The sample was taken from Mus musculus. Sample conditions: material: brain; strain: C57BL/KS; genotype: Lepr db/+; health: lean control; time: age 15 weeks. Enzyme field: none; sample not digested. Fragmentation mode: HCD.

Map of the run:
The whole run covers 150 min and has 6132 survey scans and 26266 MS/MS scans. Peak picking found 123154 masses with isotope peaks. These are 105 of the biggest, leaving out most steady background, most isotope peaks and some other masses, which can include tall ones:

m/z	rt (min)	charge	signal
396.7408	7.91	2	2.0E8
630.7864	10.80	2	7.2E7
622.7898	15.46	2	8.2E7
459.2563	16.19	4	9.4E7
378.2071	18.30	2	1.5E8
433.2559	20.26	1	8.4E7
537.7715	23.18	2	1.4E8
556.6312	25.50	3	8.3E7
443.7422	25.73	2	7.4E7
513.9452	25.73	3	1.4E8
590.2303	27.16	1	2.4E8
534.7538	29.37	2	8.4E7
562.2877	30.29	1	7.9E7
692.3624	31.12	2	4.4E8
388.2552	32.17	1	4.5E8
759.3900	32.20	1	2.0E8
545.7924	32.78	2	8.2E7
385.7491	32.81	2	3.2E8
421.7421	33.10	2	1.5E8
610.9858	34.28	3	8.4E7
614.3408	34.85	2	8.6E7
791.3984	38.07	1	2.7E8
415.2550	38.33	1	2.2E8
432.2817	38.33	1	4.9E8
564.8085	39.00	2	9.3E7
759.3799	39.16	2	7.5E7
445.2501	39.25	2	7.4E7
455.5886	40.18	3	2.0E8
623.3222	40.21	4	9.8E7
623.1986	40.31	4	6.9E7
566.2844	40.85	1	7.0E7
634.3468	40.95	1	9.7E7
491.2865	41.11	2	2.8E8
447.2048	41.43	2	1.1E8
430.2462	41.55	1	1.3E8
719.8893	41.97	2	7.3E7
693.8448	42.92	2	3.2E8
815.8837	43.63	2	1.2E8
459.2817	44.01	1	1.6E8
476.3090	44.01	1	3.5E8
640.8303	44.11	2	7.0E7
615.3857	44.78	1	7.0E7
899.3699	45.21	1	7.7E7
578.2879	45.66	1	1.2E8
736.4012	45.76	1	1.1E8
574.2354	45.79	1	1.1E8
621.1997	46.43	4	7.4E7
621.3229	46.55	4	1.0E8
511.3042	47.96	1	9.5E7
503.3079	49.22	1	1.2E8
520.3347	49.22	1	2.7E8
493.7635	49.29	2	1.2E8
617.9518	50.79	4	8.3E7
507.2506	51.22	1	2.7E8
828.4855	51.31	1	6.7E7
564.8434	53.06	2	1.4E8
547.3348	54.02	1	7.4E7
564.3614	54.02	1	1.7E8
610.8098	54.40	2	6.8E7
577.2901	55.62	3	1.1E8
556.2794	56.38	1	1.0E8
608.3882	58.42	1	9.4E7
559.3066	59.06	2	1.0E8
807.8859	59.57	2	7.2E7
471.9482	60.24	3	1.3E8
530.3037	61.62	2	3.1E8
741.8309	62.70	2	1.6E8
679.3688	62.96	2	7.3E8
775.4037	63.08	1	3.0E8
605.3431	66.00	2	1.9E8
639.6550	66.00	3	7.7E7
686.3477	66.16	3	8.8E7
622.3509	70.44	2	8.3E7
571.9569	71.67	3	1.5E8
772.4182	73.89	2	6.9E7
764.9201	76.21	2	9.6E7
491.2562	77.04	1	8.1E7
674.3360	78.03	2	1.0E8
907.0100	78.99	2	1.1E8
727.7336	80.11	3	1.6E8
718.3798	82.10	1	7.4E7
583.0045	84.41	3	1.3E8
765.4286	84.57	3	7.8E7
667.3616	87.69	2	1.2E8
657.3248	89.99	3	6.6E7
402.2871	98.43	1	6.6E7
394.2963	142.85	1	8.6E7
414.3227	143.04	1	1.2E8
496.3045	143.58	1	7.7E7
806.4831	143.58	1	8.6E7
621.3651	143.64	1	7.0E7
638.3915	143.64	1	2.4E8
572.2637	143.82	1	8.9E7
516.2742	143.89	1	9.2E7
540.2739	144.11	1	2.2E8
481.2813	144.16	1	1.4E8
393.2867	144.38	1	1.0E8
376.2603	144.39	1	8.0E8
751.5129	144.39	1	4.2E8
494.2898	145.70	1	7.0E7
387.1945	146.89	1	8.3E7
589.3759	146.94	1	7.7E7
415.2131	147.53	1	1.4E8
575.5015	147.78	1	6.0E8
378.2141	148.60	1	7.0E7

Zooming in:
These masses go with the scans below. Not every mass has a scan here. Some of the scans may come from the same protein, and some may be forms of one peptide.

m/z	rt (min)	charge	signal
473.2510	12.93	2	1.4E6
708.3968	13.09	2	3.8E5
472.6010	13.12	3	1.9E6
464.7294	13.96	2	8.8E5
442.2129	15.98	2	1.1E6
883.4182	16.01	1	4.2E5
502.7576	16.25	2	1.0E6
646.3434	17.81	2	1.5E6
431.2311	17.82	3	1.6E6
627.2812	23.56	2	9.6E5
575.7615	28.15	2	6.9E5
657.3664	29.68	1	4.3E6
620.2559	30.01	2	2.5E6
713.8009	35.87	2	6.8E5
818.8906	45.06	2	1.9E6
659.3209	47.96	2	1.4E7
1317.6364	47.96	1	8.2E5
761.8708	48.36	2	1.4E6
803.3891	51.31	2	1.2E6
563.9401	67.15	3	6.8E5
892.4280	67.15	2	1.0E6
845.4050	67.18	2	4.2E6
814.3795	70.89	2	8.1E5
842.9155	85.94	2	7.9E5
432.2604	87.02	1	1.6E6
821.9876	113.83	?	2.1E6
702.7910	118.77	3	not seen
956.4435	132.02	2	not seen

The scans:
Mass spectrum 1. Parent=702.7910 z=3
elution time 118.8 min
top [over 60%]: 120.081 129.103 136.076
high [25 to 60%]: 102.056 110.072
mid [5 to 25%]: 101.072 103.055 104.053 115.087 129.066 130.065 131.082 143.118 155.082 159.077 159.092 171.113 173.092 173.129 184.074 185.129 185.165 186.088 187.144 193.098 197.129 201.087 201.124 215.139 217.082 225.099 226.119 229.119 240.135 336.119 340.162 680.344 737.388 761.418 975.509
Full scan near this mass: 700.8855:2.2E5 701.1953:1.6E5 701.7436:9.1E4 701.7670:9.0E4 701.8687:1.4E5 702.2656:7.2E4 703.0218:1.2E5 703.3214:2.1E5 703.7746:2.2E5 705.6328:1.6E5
Best match: unidentified

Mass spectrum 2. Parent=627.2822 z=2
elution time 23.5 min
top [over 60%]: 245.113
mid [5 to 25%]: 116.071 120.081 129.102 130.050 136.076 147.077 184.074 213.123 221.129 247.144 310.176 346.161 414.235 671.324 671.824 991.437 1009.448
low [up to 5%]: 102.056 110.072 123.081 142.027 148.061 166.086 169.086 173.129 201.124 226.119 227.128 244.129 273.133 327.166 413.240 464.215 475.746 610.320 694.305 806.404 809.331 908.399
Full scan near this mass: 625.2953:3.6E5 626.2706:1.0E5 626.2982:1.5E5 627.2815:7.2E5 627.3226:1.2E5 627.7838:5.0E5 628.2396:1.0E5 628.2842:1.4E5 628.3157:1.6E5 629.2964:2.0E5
Best match: KDYTGEDVTPE, 99%
Identified fragments:
102.056  imm. E
130.050  y1-H2O
136.076  imm. Y
148.061  y1
173.129  internal-VT-CO
201.124  internal-VT
226.119  b2-H2O
244.129  b2
245.113  y2
346.161  y3
694.305  b6
809.331  b7
908.399  b8
991.437  b9-H2O
1009.448  b9

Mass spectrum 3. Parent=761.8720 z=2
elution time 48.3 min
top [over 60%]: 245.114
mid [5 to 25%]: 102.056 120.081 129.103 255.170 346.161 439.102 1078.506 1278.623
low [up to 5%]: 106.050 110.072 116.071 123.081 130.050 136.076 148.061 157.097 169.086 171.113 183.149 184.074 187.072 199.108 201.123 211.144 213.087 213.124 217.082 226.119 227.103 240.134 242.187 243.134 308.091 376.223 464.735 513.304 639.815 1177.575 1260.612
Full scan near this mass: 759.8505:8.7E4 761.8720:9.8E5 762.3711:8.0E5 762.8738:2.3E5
Against scan 2, this peptide measures about 269.18 Da heavier. Shared peaks include that scan's y1, y2 and y3. Shifted by that mass: scan 2's b2 to 513.304 (b5 here), b7 to 1078.506 (b10 here), b8 to 1177.575 (b11 here), b9 to 1278.623 (b12 here).
Best match: GVLKDYTGEDVTPE, 90%
Identified fragments:
102.056  imm. E
129.103  a2
130.050  y1-H2O
136.076  imm. Y
148.061  y1
157.097  b2
171.113  internal-TP-CO
187.072  internal-GE
199.108  internal-TP
201.123  internal-VT
227.103  y2-H2O
242.187  a3
245.114  y2
346.161  y3
513.304  b5
639.815  b12²⁺
1078.506  b10
1177.575  b11
1260.612  b12-H2O
1278.623  b12

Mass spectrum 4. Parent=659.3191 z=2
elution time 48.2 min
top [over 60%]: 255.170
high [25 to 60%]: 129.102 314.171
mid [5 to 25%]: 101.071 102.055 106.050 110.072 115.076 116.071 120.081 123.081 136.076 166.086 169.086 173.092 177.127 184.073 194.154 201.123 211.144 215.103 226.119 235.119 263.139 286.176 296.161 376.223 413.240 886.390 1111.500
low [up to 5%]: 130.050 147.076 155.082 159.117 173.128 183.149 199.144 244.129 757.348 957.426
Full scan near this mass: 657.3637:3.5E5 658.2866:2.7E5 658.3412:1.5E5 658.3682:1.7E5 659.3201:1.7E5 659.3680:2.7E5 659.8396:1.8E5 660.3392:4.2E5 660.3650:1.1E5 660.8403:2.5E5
Best match: [+42.0106]-SAEREAAEAATVA, 90%
Identified fragments:
102.055  a1
130.050  b1
173.092  a2
757.348  b7
886.390  b8
957.426  b9
1111.500  b11-H2O

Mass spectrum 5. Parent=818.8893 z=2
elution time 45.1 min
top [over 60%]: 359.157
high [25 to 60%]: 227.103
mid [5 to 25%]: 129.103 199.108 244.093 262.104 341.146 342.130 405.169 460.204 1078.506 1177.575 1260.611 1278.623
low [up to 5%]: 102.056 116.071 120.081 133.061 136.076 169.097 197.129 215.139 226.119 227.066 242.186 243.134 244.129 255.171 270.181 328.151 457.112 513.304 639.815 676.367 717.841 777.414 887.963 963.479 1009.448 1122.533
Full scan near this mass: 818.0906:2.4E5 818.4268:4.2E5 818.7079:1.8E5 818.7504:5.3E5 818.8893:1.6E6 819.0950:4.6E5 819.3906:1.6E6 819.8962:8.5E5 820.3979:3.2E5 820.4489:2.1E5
Relative to scan 3, this peptide measures about 114.03 Da heavier. Recurring here: scan 3's b5, b10, b11, b12 and b12²⁺. Shifted by that mass: that scan's y2 to 359.157 (y3 here), y3 to 460.204 (y4 here).
Best match: GVLKDYTGEDVTPEN, 99%
Identified fragments:
102.056  imm. E
129.103  a2
133.061  y1
136.076  imm. Y
199.108  internal-TP
227.103  internal-PE
242.186  a3
244.093  y2-H2O
244.129  internal-KD
262.104  y2
270.181  b3
328.151  internal-TPE
341.146  y3-H2O
342.130  y3-NH3
359.157  y3
460.204  y4
513.304  b5
639.815  b12²⁺
676.367  b6
777.414  b7
963.479  b9
1078.506  b10
1177.575  b11
1260.611  b12-H2O
1278.623  b12

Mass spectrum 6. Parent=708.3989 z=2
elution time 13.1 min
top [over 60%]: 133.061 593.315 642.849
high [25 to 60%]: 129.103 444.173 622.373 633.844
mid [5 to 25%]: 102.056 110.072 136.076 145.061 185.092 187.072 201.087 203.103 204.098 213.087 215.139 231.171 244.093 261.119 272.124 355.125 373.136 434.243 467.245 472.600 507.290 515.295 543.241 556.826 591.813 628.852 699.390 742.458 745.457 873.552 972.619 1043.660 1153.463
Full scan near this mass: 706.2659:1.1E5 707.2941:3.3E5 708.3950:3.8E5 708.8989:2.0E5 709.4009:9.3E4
Best match: GDAEAVKGKGSGKVL, 99%
Identified fragments:
102.056  imm. E
145.061  a2
187.072  internal-DA
201.087  internal-AE
231.171  y2
244.093  b3
272.124  internal-AEA
355.125  b4-H2O
373.136  b4
444.173  b5
543.241  b6
593.315  b13²⁺
622.373  y13²⁺
633.844  b14-H2O²⁺
642.849  b14²⁺
699.390  precursor-H2O²⁺
745.457  y8
873.552  y9
972.619  y10
1043.660  y11

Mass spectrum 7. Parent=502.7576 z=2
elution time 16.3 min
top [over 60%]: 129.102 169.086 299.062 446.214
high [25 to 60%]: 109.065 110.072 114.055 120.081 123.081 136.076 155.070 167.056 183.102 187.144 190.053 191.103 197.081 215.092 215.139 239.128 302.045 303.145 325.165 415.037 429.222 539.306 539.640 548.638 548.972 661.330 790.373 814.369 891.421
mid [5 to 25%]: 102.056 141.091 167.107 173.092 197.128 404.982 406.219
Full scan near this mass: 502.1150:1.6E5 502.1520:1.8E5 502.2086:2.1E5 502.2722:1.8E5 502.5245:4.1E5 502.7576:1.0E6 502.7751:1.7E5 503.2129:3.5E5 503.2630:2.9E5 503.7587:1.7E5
Best match: ITEKETHF, 90%
Identified fragments:
102.056  imm. E
110.072  imm. H
120.081  imm. F
187.144  a2
197.128  b2-H2O
215.139  b2
303.145  y2
446.214  y7²⁺
661.330  y5
790.373  y6
891.421  y7

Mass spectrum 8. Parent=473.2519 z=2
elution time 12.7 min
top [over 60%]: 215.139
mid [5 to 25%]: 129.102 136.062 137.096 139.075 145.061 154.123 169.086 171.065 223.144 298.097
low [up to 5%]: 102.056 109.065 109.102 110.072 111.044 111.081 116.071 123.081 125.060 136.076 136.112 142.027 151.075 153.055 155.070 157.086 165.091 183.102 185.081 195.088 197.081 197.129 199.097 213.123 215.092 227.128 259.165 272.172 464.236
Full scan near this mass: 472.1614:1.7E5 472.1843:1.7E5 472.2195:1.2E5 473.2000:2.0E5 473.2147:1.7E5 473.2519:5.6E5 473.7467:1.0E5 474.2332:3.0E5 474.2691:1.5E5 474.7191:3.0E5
Best match: no confident match

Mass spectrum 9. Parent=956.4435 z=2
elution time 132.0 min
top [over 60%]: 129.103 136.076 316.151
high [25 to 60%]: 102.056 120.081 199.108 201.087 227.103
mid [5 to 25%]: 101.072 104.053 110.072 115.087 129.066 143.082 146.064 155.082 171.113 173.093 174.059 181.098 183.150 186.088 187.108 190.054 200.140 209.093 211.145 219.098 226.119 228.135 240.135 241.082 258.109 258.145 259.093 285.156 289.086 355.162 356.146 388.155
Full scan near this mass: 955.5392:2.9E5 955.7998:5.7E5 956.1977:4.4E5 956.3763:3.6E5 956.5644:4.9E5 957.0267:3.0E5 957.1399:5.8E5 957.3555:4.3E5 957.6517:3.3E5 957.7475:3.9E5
Best match: not identified

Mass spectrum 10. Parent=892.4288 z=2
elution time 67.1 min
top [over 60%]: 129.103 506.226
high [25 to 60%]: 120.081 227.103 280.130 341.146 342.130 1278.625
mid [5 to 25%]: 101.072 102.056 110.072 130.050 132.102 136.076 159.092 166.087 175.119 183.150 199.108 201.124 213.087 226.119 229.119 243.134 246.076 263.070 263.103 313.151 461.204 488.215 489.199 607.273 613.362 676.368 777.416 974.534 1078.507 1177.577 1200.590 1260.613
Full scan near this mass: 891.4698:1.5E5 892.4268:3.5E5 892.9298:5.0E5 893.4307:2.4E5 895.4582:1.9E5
Against scan 5, this peptide measures about 147.08 Da heavier. Recurring here: that scan's b6, b7, b10, b11 and b12. Shifted by that mass: that scan's y3 to 506.226 (y4 here), y4 to 607.273 (y5 here).
Best match: GVLKDYTGEDVTPENF, 90%
Identified fragments:
102.056  imm. E
120.081  imm. F
129.103  a2
136.076  imm. Y
166.087  y1
199.108  internal-TP
201.124  internal-VT
227.103  internal-PE
263.103  y2-NH3
280.130  y2
341.146  internal-PEN
488.215  y4-H2O
489.199  y4-NH3
506.226  y4
607.273  y5
676.368  b6
777.416  b7
1078.507  b10
1177.577  b11
1260.613  b12-H2O
1278.625  b12

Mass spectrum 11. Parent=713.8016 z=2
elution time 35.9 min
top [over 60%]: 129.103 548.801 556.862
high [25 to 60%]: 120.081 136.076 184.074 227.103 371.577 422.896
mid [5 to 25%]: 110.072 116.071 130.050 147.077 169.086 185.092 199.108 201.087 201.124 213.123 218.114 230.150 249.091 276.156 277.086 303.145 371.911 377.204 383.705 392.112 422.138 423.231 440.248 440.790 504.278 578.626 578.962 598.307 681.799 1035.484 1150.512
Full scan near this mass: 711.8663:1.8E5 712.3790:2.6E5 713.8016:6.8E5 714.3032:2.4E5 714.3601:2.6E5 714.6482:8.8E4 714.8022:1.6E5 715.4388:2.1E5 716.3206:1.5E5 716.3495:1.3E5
Best match: M[+15.9949]EDSDVEDLTKE, 90%
Identified fragments:
130.050  y1-H2O
249.091  a2
276.156  y2
277.086  b2
377.204  y3
392.112  b3
681.799  precursor-CH4SO²⁺
1035.484  y9
1150.512  y10

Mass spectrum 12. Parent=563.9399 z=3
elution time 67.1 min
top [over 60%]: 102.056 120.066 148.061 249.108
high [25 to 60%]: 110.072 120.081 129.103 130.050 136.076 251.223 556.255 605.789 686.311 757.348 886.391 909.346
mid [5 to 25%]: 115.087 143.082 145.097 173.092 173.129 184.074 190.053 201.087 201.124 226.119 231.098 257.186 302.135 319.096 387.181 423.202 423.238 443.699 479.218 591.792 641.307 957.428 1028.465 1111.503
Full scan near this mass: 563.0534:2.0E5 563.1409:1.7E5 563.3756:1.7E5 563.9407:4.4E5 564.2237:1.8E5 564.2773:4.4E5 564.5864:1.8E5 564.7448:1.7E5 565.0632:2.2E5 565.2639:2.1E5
Compared with scan 4, this peptide measures about 372.17 Da heavier. Recurring here: that scan's b1, b7, b8 and b9.
Best match: [+42.0106]-SAEREAAEAATVAAATE, 99%
Identified fragments:
102.056  a1
115.087  internal-AA-CO
130.050  b1
143.082  internal-AA
148.061  y1
173.092  a2
173.129  internal-TV-CO
201.087  b2
201.124  internal-TV
231.098  y2-H2O
249.108  y2
302.135  a3
443.699  b8²⁺
479.218  b9²⁺
556.255  b11-H2O²⁺
605.789  b12-H2O²⁺
641.307  b13-H2O²⁺
686.311  b6
757.348  b7
886.391  b8
957.428  b9
1028.465  b10
1111.503  b11-H2O

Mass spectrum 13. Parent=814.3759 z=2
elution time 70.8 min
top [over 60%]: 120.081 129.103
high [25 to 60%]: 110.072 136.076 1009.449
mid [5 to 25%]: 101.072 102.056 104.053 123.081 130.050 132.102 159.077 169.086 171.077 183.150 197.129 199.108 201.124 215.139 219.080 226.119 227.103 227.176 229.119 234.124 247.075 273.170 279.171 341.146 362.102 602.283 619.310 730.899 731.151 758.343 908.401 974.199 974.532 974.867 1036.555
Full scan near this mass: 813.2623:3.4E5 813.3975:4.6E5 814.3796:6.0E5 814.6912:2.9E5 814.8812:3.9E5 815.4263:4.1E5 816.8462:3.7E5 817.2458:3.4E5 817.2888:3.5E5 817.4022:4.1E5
Compared with scan 2, this peptide measures about 374.19 Da heavier. The peaks in common include scan 2's b8 and b9. Shifted by that mass: scan 2's y2 to 619.310 (y5 here).
Best match: KDYTGEDVTPENFL, 90%
Identified fragments:
102.056  imm. E
120.081  imm. F
132.102  y1
136.076  imm. Y
226.119  b2-H2O
227.103  b2-NH3
279.171  y2
341.146  internal-PEN
602.283  y5-NH3
619.310  y5
908.401  b8
1009.449  b9

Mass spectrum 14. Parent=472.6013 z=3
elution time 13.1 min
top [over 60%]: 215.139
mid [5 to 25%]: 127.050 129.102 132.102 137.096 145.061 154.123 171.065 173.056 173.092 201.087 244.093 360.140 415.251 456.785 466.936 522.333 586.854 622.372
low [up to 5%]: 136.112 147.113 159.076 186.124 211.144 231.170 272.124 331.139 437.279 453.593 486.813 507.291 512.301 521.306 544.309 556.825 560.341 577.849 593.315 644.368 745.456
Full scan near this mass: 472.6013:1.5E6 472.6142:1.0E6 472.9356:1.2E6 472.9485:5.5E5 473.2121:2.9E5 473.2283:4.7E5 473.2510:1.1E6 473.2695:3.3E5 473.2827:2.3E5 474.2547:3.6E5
Same neutral mass as scan 6, at another charge and at about the same time. The peaks in common include scan 6's b3, b13²⁺, y2, y8 and y13²⁺.
Best match: GDAEAVKGKGSGKVL, 99%
Identified fragments:
132.102  y1
145.061  a2
173.056  b2
231.170  y2
244.093  b3
272.124  internal-AEA
415.251  y13³⁺
437.279  y9²⁺
453.593  y14³⁺
486.813  y10²⁺
522.333  y11²⁺
560.341  y6
577.849  y12-H2O²⁺
586.854  y12²⁺
593.315  b13²⁺
622.372  y13²⁺
745.456  y8

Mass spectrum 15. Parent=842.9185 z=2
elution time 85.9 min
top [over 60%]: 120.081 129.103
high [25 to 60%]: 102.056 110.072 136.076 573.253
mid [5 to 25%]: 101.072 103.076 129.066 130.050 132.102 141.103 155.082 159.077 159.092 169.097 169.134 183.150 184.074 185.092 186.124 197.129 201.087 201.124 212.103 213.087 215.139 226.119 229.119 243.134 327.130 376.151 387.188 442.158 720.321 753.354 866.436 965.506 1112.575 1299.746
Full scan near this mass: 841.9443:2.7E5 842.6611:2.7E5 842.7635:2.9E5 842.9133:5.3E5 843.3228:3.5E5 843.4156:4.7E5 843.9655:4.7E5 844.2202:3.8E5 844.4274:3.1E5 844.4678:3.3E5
Best match: TDHGATGILVFPNDDL, 90%
Identified fragments:
110.072  imm. H
120.081  imm. F
132.102  y1
229.119  y2-H2O
327.130  internal-PND
442.158  internal-PNDD
573.253  y5
720.321  y6
753.354  b8
866.436  b9
965.506  b10
1112.575  b11

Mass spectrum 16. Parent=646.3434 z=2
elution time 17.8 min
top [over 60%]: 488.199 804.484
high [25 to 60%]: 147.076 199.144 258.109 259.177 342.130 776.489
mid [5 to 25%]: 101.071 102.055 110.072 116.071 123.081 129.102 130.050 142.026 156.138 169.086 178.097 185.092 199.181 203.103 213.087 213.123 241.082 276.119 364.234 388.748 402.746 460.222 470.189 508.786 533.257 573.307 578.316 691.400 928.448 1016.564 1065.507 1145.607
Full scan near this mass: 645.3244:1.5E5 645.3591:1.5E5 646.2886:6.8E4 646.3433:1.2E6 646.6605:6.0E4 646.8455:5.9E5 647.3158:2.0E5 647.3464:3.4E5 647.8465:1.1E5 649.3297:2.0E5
Best match: IIHRNGIPDEQ, 99%
Identified fragments:
101.071  imm. Q
102.055  imm. E
110.072  imm. H
130.050  y1-NH3
147.076  y1
185.092  internal-PD-CO
199.181  a2
213.087  internal-PD
258.109  y2-H2O
276.119  y2
342.130  internal-PDE
364.234  b3
402.746  b7²⁺
470.189  y4-H2O
488.199  y4
508.786  b9²⁺
533.257  y9²⁺
573.307  b10²⁺
691.400  b6
776.489  a7
804.484  b7
928.448  y8
1016.564  b9
1065.507  y9
1145.607  b10

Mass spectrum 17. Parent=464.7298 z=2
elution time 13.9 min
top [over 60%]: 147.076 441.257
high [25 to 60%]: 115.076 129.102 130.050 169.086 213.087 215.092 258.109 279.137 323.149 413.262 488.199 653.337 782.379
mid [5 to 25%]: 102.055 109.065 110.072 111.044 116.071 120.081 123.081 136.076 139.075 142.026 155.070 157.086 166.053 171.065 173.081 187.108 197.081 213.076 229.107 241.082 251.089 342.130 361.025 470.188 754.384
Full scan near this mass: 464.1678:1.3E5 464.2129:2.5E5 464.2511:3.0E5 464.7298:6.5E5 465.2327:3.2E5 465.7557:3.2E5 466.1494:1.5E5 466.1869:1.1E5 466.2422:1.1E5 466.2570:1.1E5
Against scan 16, the neutral mass is about 363.23 Da lighter. Recurring here: that scan's y1 and y4. Shifted by that mass: that scan's b7 to 441.257 (b4 here), b9 to 653.337 (b6 here), b10 to 782.379 (b7 here).
Best match: RNGIPDEQ, 65%
Identified fragments:
102.055  imm. E
130.050  y1-NH3
147.076  y1
258.109  y2-H2O
342.130  internal-PDE
413.262  a4
441.257  b4
470.188  y4-H2O
488.199  y4
653.337  b6
754.384  a7
782.379  b7

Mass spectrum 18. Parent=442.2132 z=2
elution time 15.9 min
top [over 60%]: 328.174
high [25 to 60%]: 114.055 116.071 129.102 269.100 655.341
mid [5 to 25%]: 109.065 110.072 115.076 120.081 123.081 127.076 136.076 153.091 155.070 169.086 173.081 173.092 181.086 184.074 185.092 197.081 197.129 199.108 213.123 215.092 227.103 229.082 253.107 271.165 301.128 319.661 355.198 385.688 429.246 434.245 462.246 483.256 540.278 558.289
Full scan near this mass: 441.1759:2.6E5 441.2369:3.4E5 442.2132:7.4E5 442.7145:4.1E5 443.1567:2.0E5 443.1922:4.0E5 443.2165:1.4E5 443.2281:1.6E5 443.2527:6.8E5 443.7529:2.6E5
Best match: [+42.0106]-ADPEKQGP, 99%
Identified fragments:
114.055  b1
116.071  y1
173.092  y2
199.108  internal-PE-CO
227.103  internal-PE
229.082  b2
319.661  y6-NH3²⁺
328.174  y6²⁺
355.198  internal-PEK
385.688  y7²⁺
429.246  y4
483.256  internal-PEKQ
540.278  y5-H2O
558.289  y5
655.341  y6

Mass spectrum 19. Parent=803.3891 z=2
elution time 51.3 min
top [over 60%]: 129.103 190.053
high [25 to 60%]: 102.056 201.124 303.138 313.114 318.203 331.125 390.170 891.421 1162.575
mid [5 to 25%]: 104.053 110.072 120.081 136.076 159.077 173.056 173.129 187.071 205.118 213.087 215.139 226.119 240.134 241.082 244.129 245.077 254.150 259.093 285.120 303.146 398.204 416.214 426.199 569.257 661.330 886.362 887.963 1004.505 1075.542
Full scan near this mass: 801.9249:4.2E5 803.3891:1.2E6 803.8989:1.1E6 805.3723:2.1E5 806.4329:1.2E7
Relative to scan 7, the neutral mass is about 601.26 Da heavier. The peaks in common include that scan's y2, y5 and y7.
Best match: GDGTISAITEKETHF, 90%
Identified fragments:
102.056  imm. E
110.072  imm. H
120.081  imm. F
173.056  b2
303.146  y2
313.114  b4-H2O
331.125  b4
426.199  b5-H2O
661.330  y5
891.421  y7
1004.505  y8
1075.542  y9
1162.575  y10

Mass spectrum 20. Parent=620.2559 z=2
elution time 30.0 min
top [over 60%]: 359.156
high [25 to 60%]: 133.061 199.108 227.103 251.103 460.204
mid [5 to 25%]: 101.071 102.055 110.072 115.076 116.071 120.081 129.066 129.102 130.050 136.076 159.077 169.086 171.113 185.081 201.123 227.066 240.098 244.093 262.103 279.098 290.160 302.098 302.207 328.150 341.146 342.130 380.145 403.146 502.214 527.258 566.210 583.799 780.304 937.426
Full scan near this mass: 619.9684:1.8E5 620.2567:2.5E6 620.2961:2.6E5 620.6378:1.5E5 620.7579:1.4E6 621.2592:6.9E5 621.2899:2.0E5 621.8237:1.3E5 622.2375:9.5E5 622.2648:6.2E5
Against scan 5, the neutral mass is about 397.27 Da lighter. Shared peaks include that scan's y1, y2, y3 and y4. Moved by the same mass: that scan's b6 to 279.098 (b2 here), b7 to 380.145 (b3 here), b9 to 566.210 (b5 here), b11 to 780.304 (b7 here).
Best match: DYTGEDVTPEN, 99%
Identified fragments:
102.055  imm. E
133.061  y1
136.076  imm. Y
159.077  internal-TG
171.113  internal-TP-CO
199.108  internal-TP
201.123  internal-VT
227.103  internal-PE
244.093  y2-H2O
251.103  a2
262.103  y2
279.098  b2
302.098  internal-GED
328.150  internal-TPE
341.146  y3-H2O
342.130  y3-NH3
359.156  y3
380.145  b3
403.146  internal-TGED
460.204  y4
566.210  b5
780.304  b7

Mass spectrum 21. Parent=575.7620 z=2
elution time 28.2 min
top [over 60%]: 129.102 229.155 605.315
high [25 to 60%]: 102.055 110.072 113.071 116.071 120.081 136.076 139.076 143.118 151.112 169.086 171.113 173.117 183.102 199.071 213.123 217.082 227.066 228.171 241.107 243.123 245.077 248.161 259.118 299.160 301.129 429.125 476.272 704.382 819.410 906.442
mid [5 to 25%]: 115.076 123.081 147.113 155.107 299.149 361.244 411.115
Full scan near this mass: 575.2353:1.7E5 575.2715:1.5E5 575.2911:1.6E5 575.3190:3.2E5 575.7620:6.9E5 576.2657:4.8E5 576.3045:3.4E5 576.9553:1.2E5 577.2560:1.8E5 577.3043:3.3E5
Best match: EDSDVEDLTK, 99%
Identified fragments:
102.055  a1
129.102  y1-H2O
147.113  y1
217.082  a2
227.066  b2-H2O
245.077  b2
248.161  y2
361.244  y3
429.125  b4-H2O
476.272  y4
605.315  y5
704.382  y6
819.410  y7
906.442  y8

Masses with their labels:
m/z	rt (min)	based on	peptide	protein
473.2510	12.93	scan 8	no label	-
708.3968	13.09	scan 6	GDAEAVKGKGSGKVL	Lgmn
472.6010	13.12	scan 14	GDAEAVKGKGSGKVL	Lgmn
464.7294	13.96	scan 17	RNGIPDEQ (uncertain)	Lgmn, if the peptide is right
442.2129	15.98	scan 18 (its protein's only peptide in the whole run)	[+42.0106]-ADPEKQGP	Nap1l5 (rests on one peptide)
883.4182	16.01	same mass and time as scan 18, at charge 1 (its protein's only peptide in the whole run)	[+42.0106]-ADPEKQGP	Nap1l5 (rests on one peptide)
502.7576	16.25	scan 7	ITEKETHF	Slc6a11
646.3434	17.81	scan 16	IIHRNGIPDEQ	Lgmn
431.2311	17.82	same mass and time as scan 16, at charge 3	IIHRNGIPDEQ	Lgmn
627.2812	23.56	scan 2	KDYTGEDVTPE	Lgmn
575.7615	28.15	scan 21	EDSDVEDLTK	Lgmn
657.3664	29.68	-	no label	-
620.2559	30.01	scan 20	DYTGEDVTPEN	Lgmn
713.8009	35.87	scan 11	M[+15.9949]EDSDVEDLTKE	Lgmn
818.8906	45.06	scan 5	GVLKDYTGEDVTPEN	Lgmn
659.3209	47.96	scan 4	[+42.0106]-SAEREAAEAATVA	Vat1
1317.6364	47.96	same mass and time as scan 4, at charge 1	[+42.0106]-SAEREAAEAATVA	Vat1
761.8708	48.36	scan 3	GVLKDYTGEDVTPE	Lgmn
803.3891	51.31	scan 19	GDGTISAITEKETHF	Slc6a11
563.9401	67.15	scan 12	[+42.0106]-SAEREAAEAATVAAATE	Vat1
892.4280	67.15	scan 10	GVLKDYTGEDVTPENF	Lgmn
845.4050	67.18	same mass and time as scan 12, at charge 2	[+42.0106]-SAEREAAEAATVAAATE	Vat1
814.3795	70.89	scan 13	KDYTGEDVTPENFL	Lgmn
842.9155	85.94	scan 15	TDHGATGILVFPNDDL	Lgmn
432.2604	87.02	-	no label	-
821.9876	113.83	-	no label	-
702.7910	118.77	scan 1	no label	-
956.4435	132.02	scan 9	no label	-

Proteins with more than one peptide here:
- Scans 2, 3, 5, 6, 10, 11, 13, 14, 15, 16, 20 and 21: 11 peptides of Legumain (Lgmn, O89017). These scans cover residues 57-67, 100-116, 121-135, 148-163 and 240-251 of its 435 residues. Scan 17 may belong here too.
- Scans 4 and 12: 2 peptides of Synaptic vesicle membrane protein VAT-1 homolog (Vat1, Q62465). These scans cover residues 2-18 of its 406 residues.
- Scans 7 and 19: 2 peptides of Sodium- and chloride-dependent GABA transporter 3 (Slc6a11, P31650). These scans cover residues 613-627 of its 627 residues.